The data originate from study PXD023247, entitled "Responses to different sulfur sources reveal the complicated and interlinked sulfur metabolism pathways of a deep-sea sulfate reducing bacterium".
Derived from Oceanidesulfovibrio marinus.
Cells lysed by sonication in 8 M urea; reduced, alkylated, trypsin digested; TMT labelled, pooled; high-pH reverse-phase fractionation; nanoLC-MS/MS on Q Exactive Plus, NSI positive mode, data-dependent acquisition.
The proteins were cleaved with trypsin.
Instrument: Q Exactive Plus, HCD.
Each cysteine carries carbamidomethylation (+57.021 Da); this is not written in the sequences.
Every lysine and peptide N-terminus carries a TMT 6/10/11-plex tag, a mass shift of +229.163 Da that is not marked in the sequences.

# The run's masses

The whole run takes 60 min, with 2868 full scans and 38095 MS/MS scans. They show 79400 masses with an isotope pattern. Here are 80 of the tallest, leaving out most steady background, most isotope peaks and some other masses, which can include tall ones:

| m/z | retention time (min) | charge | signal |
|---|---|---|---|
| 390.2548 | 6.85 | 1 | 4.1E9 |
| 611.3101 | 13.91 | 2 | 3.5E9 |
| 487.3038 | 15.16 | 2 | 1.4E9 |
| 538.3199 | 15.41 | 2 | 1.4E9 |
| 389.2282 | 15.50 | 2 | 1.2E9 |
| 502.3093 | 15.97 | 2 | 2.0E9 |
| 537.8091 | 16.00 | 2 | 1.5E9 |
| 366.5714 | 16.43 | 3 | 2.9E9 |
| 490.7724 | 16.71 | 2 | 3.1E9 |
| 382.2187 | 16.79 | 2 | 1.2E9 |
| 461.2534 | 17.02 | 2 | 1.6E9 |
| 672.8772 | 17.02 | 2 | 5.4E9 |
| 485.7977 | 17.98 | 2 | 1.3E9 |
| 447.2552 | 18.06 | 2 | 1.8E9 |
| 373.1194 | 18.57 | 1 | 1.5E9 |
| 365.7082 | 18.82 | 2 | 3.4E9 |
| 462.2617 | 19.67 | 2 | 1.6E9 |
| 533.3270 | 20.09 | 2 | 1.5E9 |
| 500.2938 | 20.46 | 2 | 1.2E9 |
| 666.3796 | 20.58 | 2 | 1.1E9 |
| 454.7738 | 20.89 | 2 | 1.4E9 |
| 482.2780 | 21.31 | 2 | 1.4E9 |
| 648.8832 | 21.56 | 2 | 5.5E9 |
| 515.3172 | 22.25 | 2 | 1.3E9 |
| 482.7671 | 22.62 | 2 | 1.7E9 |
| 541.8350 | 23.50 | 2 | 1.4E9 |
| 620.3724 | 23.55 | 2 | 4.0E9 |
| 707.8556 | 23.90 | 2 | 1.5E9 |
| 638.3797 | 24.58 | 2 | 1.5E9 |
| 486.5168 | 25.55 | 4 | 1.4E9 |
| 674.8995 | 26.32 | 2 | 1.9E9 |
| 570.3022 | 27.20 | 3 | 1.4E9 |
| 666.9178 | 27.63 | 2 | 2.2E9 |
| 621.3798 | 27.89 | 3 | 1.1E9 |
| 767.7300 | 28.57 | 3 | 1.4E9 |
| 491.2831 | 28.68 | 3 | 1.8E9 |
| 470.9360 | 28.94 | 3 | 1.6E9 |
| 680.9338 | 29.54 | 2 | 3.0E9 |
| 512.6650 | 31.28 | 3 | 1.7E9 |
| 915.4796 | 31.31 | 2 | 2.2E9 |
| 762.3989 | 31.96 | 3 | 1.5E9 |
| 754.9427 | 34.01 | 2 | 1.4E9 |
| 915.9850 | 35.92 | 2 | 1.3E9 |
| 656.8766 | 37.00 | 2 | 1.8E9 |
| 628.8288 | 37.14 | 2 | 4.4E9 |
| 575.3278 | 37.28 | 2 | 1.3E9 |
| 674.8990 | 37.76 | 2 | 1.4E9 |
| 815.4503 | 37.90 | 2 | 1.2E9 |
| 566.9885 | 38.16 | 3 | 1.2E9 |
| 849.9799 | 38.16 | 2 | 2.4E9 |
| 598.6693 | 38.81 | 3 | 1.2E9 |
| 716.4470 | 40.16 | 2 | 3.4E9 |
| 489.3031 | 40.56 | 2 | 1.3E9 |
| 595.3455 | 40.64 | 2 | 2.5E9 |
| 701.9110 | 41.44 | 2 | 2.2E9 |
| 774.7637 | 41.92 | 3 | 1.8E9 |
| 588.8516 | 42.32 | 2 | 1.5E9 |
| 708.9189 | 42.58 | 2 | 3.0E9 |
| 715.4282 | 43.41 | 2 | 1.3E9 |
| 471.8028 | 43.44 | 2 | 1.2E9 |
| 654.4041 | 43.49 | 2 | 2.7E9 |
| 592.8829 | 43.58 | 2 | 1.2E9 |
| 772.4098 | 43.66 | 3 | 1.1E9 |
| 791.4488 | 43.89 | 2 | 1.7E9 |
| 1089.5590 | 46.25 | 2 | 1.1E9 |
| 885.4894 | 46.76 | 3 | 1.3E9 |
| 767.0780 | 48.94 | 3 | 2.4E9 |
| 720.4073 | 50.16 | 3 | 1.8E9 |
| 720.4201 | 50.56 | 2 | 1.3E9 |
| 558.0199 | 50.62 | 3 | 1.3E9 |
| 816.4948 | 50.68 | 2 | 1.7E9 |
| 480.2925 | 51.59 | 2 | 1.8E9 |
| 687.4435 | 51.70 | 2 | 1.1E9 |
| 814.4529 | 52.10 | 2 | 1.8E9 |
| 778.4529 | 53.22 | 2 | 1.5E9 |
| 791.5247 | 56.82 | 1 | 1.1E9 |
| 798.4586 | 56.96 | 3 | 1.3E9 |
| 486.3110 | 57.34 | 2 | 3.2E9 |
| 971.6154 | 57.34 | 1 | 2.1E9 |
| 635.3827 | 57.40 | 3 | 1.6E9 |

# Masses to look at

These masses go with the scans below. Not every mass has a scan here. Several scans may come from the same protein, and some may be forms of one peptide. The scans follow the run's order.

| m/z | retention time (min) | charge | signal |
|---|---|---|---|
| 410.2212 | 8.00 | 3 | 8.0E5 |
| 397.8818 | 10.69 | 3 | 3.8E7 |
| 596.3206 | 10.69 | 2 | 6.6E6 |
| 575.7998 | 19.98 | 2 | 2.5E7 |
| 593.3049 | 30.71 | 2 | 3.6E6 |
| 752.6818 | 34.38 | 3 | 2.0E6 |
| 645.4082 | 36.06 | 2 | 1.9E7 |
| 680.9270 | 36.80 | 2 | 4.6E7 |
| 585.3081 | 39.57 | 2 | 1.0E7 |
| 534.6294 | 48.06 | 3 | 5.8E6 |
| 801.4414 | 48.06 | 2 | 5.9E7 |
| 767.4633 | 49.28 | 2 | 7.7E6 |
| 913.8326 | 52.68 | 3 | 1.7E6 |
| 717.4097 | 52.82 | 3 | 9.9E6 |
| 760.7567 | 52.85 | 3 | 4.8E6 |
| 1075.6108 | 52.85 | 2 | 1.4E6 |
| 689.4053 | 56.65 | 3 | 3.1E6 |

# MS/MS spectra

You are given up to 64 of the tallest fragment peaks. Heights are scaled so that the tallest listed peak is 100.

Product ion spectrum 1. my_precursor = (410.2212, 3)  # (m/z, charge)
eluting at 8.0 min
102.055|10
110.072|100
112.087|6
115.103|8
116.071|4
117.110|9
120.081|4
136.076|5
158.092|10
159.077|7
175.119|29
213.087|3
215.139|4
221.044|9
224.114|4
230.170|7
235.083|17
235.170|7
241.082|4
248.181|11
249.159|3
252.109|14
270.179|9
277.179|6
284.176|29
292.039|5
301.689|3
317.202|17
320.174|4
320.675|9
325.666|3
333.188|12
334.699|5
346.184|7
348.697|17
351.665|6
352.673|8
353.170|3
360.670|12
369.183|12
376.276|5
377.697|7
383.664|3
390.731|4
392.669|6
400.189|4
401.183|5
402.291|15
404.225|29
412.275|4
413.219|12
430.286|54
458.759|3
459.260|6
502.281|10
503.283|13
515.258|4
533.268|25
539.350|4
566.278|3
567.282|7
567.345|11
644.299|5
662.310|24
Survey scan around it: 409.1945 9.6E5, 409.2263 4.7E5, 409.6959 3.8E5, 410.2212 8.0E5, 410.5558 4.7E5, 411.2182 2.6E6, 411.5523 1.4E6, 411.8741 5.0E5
Peptide call: SIHEEAGTR (prob. 99%)
From: GTPase Der (der, A0ABX6NJX6)
Peak assignments: 102.06 -> imm E; 110.07 -> imm H; 112.09 -> imm R-NH3; 158.09 -> y1-NH3+; 159.08 -> internal GT; 175.12 -> y1+; 230.17 -> cleaved tag; 284.18 -> b3++; 317.20 -> b1+; 333.19 -> y3+; 348.70 -> b4++; 400.19 -> y7++; 402.29 -> a2+; 404.23 -> y4+; 412.28 -> b2-H2O+; 413.22 -> b5++; 430.29 -> b2+; 515.26 -> y5-H2O+; 533.27 -> y5+; 539.35 -> a3+; 567.35 -> b3+; 644.30 -> y6-H2O+; 662.31 -> y6+

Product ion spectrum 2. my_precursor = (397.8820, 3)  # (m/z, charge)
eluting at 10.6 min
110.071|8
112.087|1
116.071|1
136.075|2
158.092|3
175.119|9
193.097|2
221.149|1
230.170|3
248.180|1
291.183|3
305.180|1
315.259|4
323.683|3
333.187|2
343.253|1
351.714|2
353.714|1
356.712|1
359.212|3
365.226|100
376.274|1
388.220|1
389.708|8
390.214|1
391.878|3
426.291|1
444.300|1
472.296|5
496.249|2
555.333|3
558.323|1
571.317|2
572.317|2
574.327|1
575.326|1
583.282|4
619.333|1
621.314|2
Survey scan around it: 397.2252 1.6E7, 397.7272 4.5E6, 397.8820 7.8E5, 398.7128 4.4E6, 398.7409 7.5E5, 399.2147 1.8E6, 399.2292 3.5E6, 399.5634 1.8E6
Peptide call: ELHSYASR (prob. 99%)
From: Chromosome partitioning protein ParB (DQK91_04125, A0A6P1ZJU7)
Peak assignments: 110.07 -> imm H; 112.09 -> imm R-NH3; 136.08 -> imm Y; 158.09 -> y1-NH3+; 175.12 -> y1+; 230.17 -> cleaved tag; 305.18 -> b3++; 333.19 -> y3+; 359.21 -> b1+; 391.88 -> p-H2O+++; 444.30 -> a2+; 472.30 -> b2+; 496.25 -> y4+; 583.28 -> y5+

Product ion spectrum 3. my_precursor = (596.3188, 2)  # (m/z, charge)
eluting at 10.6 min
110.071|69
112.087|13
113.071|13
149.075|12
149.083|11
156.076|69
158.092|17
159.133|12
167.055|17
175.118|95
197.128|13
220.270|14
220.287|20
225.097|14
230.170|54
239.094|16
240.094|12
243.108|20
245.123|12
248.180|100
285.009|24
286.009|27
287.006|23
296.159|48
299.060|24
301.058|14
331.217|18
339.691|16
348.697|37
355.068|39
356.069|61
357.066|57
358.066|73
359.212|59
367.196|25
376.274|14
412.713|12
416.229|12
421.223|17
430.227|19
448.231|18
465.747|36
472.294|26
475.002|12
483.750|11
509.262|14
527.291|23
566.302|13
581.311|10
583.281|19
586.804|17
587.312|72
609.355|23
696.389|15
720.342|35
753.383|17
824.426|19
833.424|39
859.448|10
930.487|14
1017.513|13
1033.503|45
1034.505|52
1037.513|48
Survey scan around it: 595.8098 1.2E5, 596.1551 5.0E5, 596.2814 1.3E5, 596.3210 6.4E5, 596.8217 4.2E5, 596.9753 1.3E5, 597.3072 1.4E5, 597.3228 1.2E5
The same neutral mass as scan 2, at another charge and at about the same time. The peaks in common include scan 2's b1+, b2+, y1+ and y5+.
Peptide call: ELHSYASR (prob. 99%)
From: Chromosome partitioning protein ParB (DQK91_04125, A0A6P1ZJU7)
Peak assignments: 110.07 -> imm H; 112.09 -> imm R-NH3; 158.09 -> y1-NH3+; 175.12 -> y1+; 230.17 -> cleaved tag; 245.12 -> y2-NH3+; 331.22 -> a1+; 339.69 -> b4-H2O++; 348.70 -> b4++; 359.21 -> b1+; 421.22 -> b5-H2O++; 430.23 -> b5++; 465.75 -> b6++; 472.29 -> b2+; 509.26 -> b7++; 583.28 -> y5+; 587.31 -> p-H2O++; 609.36 -> b3+; 696.39 -> b4+; 720.34 -> y6+; 833.42 -> y7+; 859.45 -> b5+; 930.49 -> b6+; 1017.51 -> b7+

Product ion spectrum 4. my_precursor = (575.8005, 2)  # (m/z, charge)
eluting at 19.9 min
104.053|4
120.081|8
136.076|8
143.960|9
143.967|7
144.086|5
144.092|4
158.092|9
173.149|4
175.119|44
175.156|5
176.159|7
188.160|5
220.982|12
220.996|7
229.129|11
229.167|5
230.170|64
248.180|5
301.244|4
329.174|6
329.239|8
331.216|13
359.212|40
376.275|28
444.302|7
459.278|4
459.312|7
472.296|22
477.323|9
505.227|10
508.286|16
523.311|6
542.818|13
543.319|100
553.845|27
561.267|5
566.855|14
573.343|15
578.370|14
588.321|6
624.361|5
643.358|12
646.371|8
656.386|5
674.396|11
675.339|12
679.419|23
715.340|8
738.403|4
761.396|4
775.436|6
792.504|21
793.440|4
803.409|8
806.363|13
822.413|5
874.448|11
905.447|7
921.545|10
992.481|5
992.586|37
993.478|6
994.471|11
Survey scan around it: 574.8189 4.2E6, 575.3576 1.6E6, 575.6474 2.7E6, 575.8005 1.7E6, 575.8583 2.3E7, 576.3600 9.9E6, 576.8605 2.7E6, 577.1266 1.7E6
Peptide call: CDAVMVAR (prob. 90%)
From: Pyruvate kinase (pyk, A0A6P1ZLP8)
Peak assignments: 104.05 -> imm M; 158.09 -> y1-NH3+; 175.12 -> y1+; 229.13 -> y2-NH3+; 230.17 -> cleaved tag; 505.23 -> b2+; 646.37 -> y6+; 675.34 -> b4+; 761.40 -> y7+; 806.36 -> b5+; 905.45 -> b6+

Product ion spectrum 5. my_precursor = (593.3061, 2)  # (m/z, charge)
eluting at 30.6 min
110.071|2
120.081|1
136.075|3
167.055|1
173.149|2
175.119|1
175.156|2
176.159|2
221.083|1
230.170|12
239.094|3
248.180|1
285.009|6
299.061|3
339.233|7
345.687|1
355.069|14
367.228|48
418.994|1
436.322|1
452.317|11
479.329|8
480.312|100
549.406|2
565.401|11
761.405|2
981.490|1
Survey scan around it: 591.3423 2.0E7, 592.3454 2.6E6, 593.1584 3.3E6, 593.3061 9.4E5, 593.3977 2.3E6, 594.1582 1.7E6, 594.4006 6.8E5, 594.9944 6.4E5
Peptide call: EM[+15.9949]LAAYGVS (prob. 90%)
From: Bacterial Pleckstrin homology domain-containing protein (DQK91_21245, A0A6P1Z9W7)
Peak assignments: 136.08 -> imm Y; 230.17 -> cleaved tag; 761.41 -> b5+; 981.49 -> b7+

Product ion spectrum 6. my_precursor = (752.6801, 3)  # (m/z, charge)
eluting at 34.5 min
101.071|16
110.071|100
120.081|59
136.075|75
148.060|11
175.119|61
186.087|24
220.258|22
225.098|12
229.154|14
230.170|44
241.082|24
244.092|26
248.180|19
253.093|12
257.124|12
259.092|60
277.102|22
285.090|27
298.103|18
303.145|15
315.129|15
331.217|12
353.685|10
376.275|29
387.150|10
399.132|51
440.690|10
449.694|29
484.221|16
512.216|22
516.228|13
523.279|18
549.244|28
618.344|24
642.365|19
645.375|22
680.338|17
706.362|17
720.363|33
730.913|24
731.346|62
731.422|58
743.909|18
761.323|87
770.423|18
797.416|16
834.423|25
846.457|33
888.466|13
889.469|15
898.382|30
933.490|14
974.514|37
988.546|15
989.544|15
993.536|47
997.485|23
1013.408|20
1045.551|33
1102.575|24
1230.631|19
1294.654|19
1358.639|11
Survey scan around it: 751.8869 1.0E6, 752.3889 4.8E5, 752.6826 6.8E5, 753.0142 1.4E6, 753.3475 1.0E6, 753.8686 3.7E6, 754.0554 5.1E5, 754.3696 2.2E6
Peptide call: TM[+15.9949]LDQYFVDHPDQMDR (prob. 99%)
From: Uncharacterized protein (DQK91_06495, A0A6P1ZLJ5)
Peak assignments: 101.07 -> imm Q; 110.07 -> imm H; 120.08 -> imm F; 136.08 -> imm Y; 175.12 -> y1+; 230.17 -> cleaved tag; 331.22 -> b1+; 440.69 -> y7-H2O++; 449.69 -> y7++; 549.24 -> y4+; 642.37 -> b4-CH4SO+; 706.36 -> b4+; 731.35 -> p-CH4SO+++; 761.32 -> y6+; 770.42 -> b5-CH4SO+; 834.42 -> b5+; 898.38 -> y7+; 933.49 -> b6-CH4SO+; 997.49 -> b6+; 1013.41 -> y8+; 1294.65 -> b9-CH4SO+; 1358.64 -> b9+

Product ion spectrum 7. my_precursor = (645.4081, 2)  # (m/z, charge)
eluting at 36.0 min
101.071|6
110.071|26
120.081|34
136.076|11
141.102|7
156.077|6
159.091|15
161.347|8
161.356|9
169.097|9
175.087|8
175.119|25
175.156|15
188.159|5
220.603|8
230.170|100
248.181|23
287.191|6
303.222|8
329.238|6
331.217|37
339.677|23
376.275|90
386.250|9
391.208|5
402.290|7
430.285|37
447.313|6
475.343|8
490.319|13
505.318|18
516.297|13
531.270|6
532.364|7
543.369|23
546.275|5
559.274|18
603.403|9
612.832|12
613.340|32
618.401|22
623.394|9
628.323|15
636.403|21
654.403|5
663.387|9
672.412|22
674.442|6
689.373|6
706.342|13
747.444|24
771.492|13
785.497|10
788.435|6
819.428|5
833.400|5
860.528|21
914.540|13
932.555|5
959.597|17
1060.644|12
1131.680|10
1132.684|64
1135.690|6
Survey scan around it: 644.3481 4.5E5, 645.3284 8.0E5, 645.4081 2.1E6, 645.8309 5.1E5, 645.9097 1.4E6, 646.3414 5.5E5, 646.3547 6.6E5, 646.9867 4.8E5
Peptide call: TVIELEK (prob. 99%)
From: Uncharacterized protein (DQK91_06495, A0A6P1ZLJ5)
Peak assignments: 230.17 -> cleaved tag; 303.22 -> a1+; 331.22 -> b1+; 376.28 -> y1+; 402.29 -> a2+; 430.29 -> b2+; 505.32 -> y2+; 543.37 -> b3+; 618.40 -> y3+; 636.40 -> p-H2O++; 654.40 -> b4-H2O+; 672.41 -> b4+; 747.44 -> y4+; 785.50 -> b5+; 860.53 -> y5+; 914.54 -> b6+; 959.60 -> y6+

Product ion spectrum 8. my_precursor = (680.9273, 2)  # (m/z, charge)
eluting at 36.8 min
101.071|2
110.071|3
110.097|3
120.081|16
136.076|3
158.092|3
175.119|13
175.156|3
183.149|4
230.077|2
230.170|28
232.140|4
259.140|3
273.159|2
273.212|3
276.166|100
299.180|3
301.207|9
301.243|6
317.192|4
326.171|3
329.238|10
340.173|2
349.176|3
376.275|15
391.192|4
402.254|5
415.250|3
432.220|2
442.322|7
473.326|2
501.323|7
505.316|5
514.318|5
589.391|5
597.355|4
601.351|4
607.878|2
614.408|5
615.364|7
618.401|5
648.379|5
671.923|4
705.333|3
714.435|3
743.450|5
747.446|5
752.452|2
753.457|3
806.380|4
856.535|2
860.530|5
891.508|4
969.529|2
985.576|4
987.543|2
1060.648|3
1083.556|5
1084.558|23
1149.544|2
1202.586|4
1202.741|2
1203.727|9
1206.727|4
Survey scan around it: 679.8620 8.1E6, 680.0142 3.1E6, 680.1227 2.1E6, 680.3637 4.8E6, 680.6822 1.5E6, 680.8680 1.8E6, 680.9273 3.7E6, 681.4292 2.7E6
Against scan 7, this peptide measures about 71.04 Da heavier. The peaks in common include that scan's y1+, y2+, y3+, y4+ and y5+. Moved by the same mass: that scan's b1+ to 402.25 (b2+ here), b2+ to 501.32 (b3+ here), b3+ to 614.41 (b4+ here), b4+ to 743.45 (b5+ here), b5+ to 856.54 (b6+ here).
Peptide call: ATVIELEK (prob. 99%)
From: Uncharacterized protein (DQK91_06495, A0A6P1ZLJ5)
Peak assignments: 230.17 -> cleaved tag; 273.21 -> a1+; 301.21 -> b1+; 376.28 -> y1+; 402.25 -> b2+; 473.33 -> a3+; 501.32 -> b3+; 505.32 -> y2+; 614.41 -> b4+; 618.40 -> y3+; 671.92 -> p-H2O++; 743.45 -> b5+; 747.45 -> y4+; 856.54 -> b6+; 860.53 -> y5+; 985.58 -> b7+; 1060.65 -> y7+

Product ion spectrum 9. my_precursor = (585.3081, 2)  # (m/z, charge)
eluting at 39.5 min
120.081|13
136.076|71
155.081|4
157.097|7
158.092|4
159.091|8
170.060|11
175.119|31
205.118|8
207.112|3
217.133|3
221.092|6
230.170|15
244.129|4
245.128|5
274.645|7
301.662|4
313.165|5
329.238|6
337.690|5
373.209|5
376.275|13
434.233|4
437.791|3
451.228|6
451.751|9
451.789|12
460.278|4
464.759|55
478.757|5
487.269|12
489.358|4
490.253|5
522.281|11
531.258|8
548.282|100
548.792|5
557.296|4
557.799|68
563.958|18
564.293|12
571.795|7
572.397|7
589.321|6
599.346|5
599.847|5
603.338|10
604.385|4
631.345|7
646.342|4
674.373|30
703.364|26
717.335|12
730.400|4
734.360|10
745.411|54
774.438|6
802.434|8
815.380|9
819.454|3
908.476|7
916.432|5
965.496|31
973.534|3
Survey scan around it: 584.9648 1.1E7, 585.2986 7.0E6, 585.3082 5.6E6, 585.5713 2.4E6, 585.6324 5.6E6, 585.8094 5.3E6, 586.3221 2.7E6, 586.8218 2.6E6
Peptide call: EMLAAYGVS (prob. 99%)
From: Bacterial Pleckstrin homology domain-containing protein (DQK91_21245, A0A6P1Z9W7)
Peak assignments: 136.08 -> imm Y; 205.12 -> y2+; 230.17 -> cleaved tag; 244.13 -> y3-H2O+; 490.25 -> b2+; 603.34 -> b3+; 674.37 -> b4+; 745.41 -> b5+; 908.48 -> b6+; 965.50 -> b7+

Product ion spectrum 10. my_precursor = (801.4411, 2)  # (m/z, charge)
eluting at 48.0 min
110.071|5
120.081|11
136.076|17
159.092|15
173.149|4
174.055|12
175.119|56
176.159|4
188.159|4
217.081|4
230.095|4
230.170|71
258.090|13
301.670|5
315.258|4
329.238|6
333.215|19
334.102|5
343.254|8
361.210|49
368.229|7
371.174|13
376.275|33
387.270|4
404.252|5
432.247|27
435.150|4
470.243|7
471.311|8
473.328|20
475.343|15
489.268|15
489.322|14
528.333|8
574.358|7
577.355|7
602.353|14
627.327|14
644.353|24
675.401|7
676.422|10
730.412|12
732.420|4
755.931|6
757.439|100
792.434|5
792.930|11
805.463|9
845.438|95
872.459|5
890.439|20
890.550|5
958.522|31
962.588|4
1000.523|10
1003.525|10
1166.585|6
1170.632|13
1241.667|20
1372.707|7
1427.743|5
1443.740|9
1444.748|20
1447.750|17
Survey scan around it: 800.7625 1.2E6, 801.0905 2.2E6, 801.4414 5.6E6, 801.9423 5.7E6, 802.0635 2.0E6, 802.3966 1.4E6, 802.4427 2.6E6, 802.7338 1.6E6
Peptide call: MAGLQDIPCLVR (prob. 99%)
From: Chromosome partitioning protein ParB (DQK91_04125, A0A6P1ZJU7)
Peak assignments: 175.12 -> y1+; 230.10 -> internal PC-CO; 230.17 -> cleaved tag; 258.09 -> internal PC; 333.22 -> a1+; 361.21 -> b1+; 371.17 -> internal IPC; 387.27 -> y3+; 404.25 -> a2+; 432.25 -> b2+; 470.24 -> internal PCLV; 489.27 -> b3+; 574.36 -> a4+; 602.35 -> b4+; 627.33 -> y5-NH3+; 644.35 -> y5+; 730.41 -> b5+; 757.44 -> y6+; 792.43 -> p-H2O++; 792.93 -> p-NH3++; 845.44 -> b6+; 872.46 -> y7+; 958.52 -> b7+; 1000.52 -> y8+; 1170.63 -> y10+; 1241.67 -> y11+

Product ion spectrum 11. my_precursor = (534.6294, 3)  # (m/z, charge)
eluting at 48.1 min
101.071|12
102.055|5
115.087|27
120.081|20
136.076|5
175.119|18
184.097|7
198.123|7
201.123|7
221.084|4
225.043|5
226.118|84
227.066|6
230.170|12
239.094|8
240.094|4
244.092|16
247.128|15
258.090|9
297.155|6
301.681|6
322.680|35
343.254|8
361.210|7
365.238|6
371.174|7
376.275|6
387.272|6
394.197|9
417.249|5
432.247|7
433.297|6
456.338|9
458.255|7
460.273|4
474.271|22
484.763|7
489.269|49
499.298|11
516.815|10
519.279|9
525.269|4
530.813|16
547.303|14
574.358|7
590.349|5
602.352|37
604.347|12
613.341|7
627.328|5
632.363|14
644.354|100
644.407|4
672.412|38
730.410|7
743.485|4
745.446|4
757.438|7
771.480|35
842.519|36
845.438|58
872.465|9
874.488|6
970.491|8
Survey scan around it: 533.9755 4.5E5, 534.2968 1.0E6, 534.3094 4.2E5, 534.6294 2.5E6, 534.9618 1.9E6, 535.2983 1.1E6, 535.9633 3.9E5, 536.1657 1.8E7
Same neutral mass as scan 10, at another charge and at about the same time. The peaks in common include scan 10's b4+, b5+, b6+, y1+, y3+, y5+, y6+ and y7+.
Peptide call: MAGLQDIPCLVR (prob. 99%)
From: Chromosome partitioning protein ParB (DQK91_04125, A0A6P1ZJU7)
Peak assignments: 101.07 -> imm Q; 175.12 -> y1+; 230.17 -> cleaved tag; 322.68 -> y5++; 361.21 -> b1+; 371.17 -> internal IPC; 387.27 -> y3+; 432.25 -> b2+; 489.27 -> b3+; 547.30 -> y4+; 574.36 -> a4+; 602.35 -> b4+; 627.33 -> y5-NH3+; 644.35 -> y5+; 730.41 -> b5+; 757.44 -> y6+; 845.44 -> b6+; 872.47 -> y7+

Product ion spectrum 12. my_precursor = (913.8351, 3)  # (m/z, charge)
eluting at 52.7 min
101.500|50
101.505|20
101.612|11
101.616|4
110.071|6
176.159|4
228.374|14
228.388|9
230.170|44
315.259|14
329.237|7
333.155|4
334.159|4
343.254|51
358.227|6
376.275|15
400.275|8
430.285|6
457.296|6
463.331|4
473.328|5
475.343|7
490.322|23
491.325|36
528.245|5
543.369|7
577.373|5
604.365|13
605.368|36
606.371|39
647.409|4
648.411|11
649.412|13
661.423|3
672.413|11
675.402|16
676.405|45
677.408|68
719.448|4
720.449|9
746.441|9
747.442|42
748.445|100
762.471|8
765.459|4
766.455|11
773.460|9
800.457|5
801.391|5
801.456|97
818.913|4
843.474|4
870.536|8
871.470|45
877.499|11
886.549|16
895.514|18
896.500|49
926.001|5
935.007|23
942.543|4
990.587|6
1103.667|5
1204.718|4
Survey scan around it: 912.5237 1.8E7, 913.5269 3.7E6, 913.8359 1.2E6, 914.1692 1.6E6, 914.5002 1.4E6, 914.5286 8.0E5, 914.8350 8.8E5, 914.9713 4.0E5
Peptide call: QVQ[+0.9840]GIDPPFADHTLIDTWVK (prob. 80%)
From: Uncharacterized protein (DQK91_06495, A0A6P1ZLJ5), if the peptide is right
Peak assignments: 110.07 -> imm H; 230.17 -> cleaved tag; 358.23 -> b1+; 376.28 -> y1+; 457.30 -> b2+; 475.34 -> y2+; 661.42 -> y3+; 762.47 -> y4+; 818.91 -> b13++; 843.47 -> a6+; 871.47 -> b6+; 877.50 -> y5+; 926.00 -> y14-H2O++; 935.01 -> y14++; 990.59 -> y6+; 1103.67 -> y7+; 1204.72 -> y8+

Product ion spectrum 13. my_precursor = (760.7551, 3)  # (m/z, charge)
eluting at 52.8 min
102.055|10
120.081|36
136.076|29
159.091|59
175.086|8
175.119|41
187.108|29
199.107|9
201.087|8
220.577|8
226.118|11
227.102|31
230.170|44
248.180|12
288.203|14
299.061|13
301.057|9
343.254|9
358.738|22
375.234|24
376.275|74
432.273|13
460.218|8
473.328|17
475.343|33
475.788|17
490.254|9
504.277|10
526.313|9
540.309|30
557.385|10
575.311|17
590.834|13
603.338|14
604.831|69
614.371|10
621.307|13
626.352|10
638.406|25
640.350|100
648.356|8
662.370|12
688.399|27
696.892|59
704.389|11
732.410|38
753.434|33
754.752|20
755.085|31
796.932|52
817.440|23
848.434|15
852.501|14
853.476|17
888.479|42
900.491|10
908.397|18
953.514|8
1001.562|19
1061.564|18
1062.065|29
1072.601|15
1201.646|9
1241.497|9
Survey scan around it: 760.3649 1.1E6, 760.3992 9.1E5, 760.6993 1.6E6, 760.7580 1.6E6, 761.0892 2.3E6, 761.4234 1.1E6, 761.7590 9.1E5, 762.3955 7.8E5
Peptide call: KEFSEEALAELAESIR (prob. 99%)
From: Chromosome partitioning protein ParB (DQK91_04125, A0A6P1ZJU7)
Peak assignments: 102.06 -> imm E; 120.08 -> imm F; 175.12 -> y1+; 201.09 -> internal EA; 230.17 -> cleaved tag; 288.20 -> y2+; 358.74 -> b2++; 375.23 -> y3+; 432.27 -> b3++; 475.79 -> b4++; 504.28 -> y4+; 540.31 -> b5++; 575.31 -> y5+; 604.83 -> b6++; 640.35 -> b7++; 688.40 -> y6+; 696.89 -> b8++; 732.41 -> b9++; 754.75 -> p-H2O+++; 755.09 -> p-NH3+++; 796.93 -> b10++; 817.44 -> y7+; 853.48 -> b11++; 888.48 -> y8+; 953.51 -> b13++; 1001.56 -> y9+; 1072.60 -> y10+; 1201.65 -> y11+

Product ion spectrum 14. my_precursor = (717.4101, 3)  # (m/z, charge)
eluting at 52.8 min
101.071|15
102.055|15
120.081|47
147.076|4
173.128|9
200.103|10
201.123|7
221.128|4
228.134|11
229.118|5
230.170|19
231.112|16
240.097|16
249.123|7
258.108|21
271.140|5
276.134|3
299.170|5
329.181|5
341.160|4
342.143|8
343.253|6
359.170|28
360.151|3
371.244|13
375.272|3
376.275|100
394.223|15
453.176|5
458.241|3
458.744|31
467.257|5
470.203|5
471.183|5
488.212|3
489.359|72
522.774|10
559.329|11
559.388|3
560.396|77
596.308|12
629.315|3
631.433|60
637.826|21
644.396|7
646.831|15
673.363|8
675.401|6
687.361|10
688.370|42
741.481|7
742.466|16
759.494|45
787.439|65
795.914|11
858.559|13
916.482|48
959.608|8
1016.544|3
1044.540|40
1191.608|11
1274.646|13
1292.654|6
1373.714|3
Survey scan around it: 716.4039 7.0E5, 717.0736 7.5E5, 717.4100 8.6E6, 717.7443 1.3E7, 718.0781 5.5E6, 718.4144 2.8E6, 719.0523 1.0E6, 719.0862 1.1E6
Peptide call: ITDEVEQFTVQAALK (prob. 99%)
From: GTPase Der (der, A0ABX6NJX6)
Peak assignments: 101.07 -> imm Q; 102.06 -> imm E; 120.08 -> imm F; 173.13 -> internal TV-CO; 200.10 -> internal QA; 201.12 -> internal TV; 221.13 -> internal FT-CO; 228.13 -> internal VQ; 229.12 -> internal EV; 230.17 -> cleaved tag; 231.11 -> internal FT-H2O; 240.10 -> internal EQ-H2O; 249.12 -> internal FT; 258.11 -> internal EQ; 271.14 -> internal QAA; 276.13 -> internal QF; 299.17 -> internal VQA; 329.18 -> internal TVQ; 343.25 -> b1+; 376.28 -> y1+; 489.36 -> y2+; 559.33 -> b3+; 560.40 -> y3+; 631.43 -> y4+; 688.37 -> b4+; 742.47 -> y5-NH3+; 759.49 -> y5+; 787.44 -> b5+; 858.56 -> y6+; 916.48 -> b6+; 959.61 -> y7+; 1016.54 -> a7+; 1044.54 -> b7+; 1191.61 -> b8+; 1274.65 -> b9-H2O+; 1292.65 -> b9+; 1373.71 -> b10-H2O+

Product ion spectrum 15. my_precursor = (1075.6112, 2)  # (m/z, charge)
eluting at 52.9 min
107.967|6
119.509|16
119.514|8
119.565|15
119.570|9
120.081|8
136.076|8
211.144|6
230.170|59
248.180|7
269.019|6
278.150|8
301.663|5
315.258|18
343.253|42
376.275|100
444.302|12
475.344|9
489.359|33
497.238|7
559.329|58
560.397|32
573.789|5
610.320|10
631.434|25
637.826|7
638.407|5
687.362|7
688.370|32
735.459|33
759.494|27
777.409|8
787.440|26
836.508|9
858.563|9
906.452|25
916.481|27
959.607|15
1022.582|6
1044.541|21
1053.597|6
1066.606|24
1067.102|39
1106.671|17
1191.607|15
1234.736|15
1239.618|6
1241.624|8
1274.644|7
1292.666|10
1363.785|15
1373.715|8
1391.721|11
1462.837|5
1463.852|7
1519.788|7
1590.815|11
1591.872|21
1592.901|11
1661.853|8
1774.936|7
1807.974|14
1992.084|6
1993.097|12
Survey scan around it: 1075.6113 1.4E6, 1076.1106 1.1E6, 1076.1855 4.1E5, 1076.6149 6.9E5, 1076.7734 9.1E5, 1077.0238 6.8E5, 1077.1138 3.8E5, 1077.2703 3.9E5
Same neutral mass as scan 14, in a different charge state and at about the same time. The peaks in common include that scan's b9+, y1+, y2+, y3+, y4+, y5+, y6+ and y7+.
Peptide call: ITDEVEQFTVQAALK (prob. 99%)
From: GTPase Der (der, A0ABX6NJX6)
Peak assignments: 120.08 -> imm F; 230.17 -> cleaved tag; 315.26 -> a1+; 343.25 -> b1+; 376.28 -> y1+; 444.30 -> b2+; 489.36 -> y2+; 559.33 -> b3+; 560.40 -> y3+; 631.43 -> y4+; 688.37 -> b4+; 759.49 -> y5+; 787.44 -> b5+; 858.56 -> y6+; 916.48 -> b6+; 959.61 -> y7+; 1044.54 -> b7+; 1066.61 -> p-H2O++; 1067.10 -> p-NH3++; 1106.67 -> y8+; 1191.61 -> b8+; 1234.74 -> y9+; 1274.64 -> b9-H2O+; 1292.67 -> b9+; 1363.79 -> y10+; 1373.72 -> b10-H2O+; 1391.72 -> b10+; 1462.84 -> y11+; 1463.85 -> y11+ isotope; 1519.79 -> b11+; 1590.82 -> b12+; 1591.87 -> y12+; 1661.85 -> b13+; 1774.94 -> b14+; 1807.97 -> y14+

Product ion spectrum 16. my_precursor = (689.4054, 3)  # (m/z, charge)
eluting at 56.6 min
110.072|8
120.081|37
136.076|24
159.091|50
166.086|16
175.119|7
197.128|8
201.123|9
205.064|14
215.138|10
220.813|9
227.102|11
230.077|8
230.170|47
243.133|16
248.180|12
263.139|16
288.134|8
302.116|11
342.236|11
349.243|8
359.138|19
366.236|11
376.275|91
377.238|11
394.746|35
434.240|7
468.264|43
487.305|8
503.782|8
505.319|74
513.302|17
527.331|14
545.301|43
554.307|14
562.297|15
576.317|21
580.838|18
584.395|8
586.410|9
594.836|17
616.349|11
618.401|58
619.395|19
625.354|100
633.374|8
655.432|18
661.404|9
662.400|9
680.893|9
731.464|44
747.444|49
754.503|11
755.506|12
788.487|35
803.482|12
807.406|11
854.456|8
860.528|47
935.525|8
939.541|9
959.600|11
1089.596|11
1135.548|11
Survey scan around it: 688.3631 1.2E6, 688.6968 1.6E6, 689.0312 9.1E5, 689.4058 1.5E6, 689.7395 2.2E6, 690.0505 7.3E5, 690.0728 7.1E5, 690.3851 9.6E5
Compared with scan 8, the neutral mass is about 705.35 Da heavier. Recurring here: that scan's y1+, y2+, y3+, y4+ and y5+.
Peptide call: GAFLLGM[+15.9949]ATVIELEK (prob. 99%)
From: Uncharacterized protein (DQK91_06495, A0A6P1ZLJ5)
Peak assignments: 120.08 -> imm F; 230.17 -> cleaved tag; 376.28 -> y1+; 487.31 -> y2-H2O+; 505.32 -> y2+; 618.40 -> y3+; 731.46 -> b5+; 747.44 -> y4+; 788.49 -> b6+; 860.53 -> y5+; 935.53 -> b7+; 959.60 -> y6+; 1089.60 -> b9-H2O+

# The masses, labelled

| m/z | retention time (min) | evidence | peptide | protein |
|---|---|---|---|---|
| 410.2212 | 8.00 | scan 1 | SIHEEAGTR | der |
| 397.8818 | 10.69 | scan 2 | ELHSYASR | Chromosome partitioning protein ParB (A0A6P1ZJU7) |
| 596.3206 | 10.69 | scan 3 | ELHSYASR | Chromosome partitioning protein ParB (A0A6P1ZJU7) |
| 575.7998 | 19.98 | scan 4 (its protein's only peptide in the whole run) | CDAVMVAR | pyk (rests on one peptide) |
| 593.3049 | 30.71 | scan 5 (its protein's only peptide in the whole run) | EM[+15.9949]LAAYGVS | Bacterial Pleckstrin homology domain-containing protein (A0A6P1Z9W7) (rests on one peptide) |
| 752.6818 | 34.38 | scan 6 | TM[+15.9949]LDQYFVDHPDQMDR | Uncharacterized protein (A0A6P1ZLJ5) |
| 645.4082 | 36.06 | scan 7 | TVIELEK | Uncharacterized protein (A0A6P1ZLJ5) |
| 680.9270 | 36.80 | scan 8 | ATVIELEK | Uncharacterized protein (A0A6P1ZLJ5) |
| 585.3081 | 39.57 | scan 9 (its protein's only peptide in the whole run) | EMLAAYGVS | Bacterial Pleckstrin homology domain-containing protein (A0A6P1Z9W7) (rests on one peptide) |
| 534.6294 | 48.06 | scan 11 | MAGLQDIPCLVR | Chromosome partitioning protein ParB (A0A6P1ZJU7) |
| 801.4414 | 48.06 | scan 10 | MAGLQDIPCLVR | Chromosome partitioning protein ParB (A0A6P1ZJU7) |
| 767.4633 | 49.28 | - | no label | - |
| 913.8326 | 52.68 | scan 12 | QVQ[+0.9840]GIDPPFADHTLIDTWVK (uncertain) | Uncharacterized protein (A0A6P1ZLJ5), if the peptide is right |
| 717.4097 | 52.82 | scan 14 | ITDEVEQFTVQAALK | der |
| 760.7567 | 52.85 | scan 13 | KEFSEEALAELAESIR | Chromosome partitioning protein ParB (A0A6P1ZJU7) |
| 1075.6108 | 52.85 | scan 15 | ITDEVEQFTVQAALK | der |
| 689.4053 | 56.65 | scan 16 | GAFLLGM[+15.9949]ATVIELEK | Uncharacterized protein (A0A6P1ZLJ5) |

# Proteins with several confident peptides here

- Scans 1, 14 and 15: 2 peptides of GTPase Der (der, A0ABX6NJX6). These scans cover residues 282-296 and 386-394 of its 481 residues.
- Scans 2, 3, 10, 11 and 13: 3 peptides of Chromosome partitioning protein ParB (DQK91_04125, A0A6P1ZJU7). These scans cover residues 45-60, 95-106 and 256-263 of its 303 residues.
- Scans 6, 7, 8 and 16: 4 peptides of Uncharacterized protein (DQK91_06495, A0A6P1ZLJ5). These scans cover residues 47-61 and 93-108 of its 129 residues. Scan 12 may belong here too.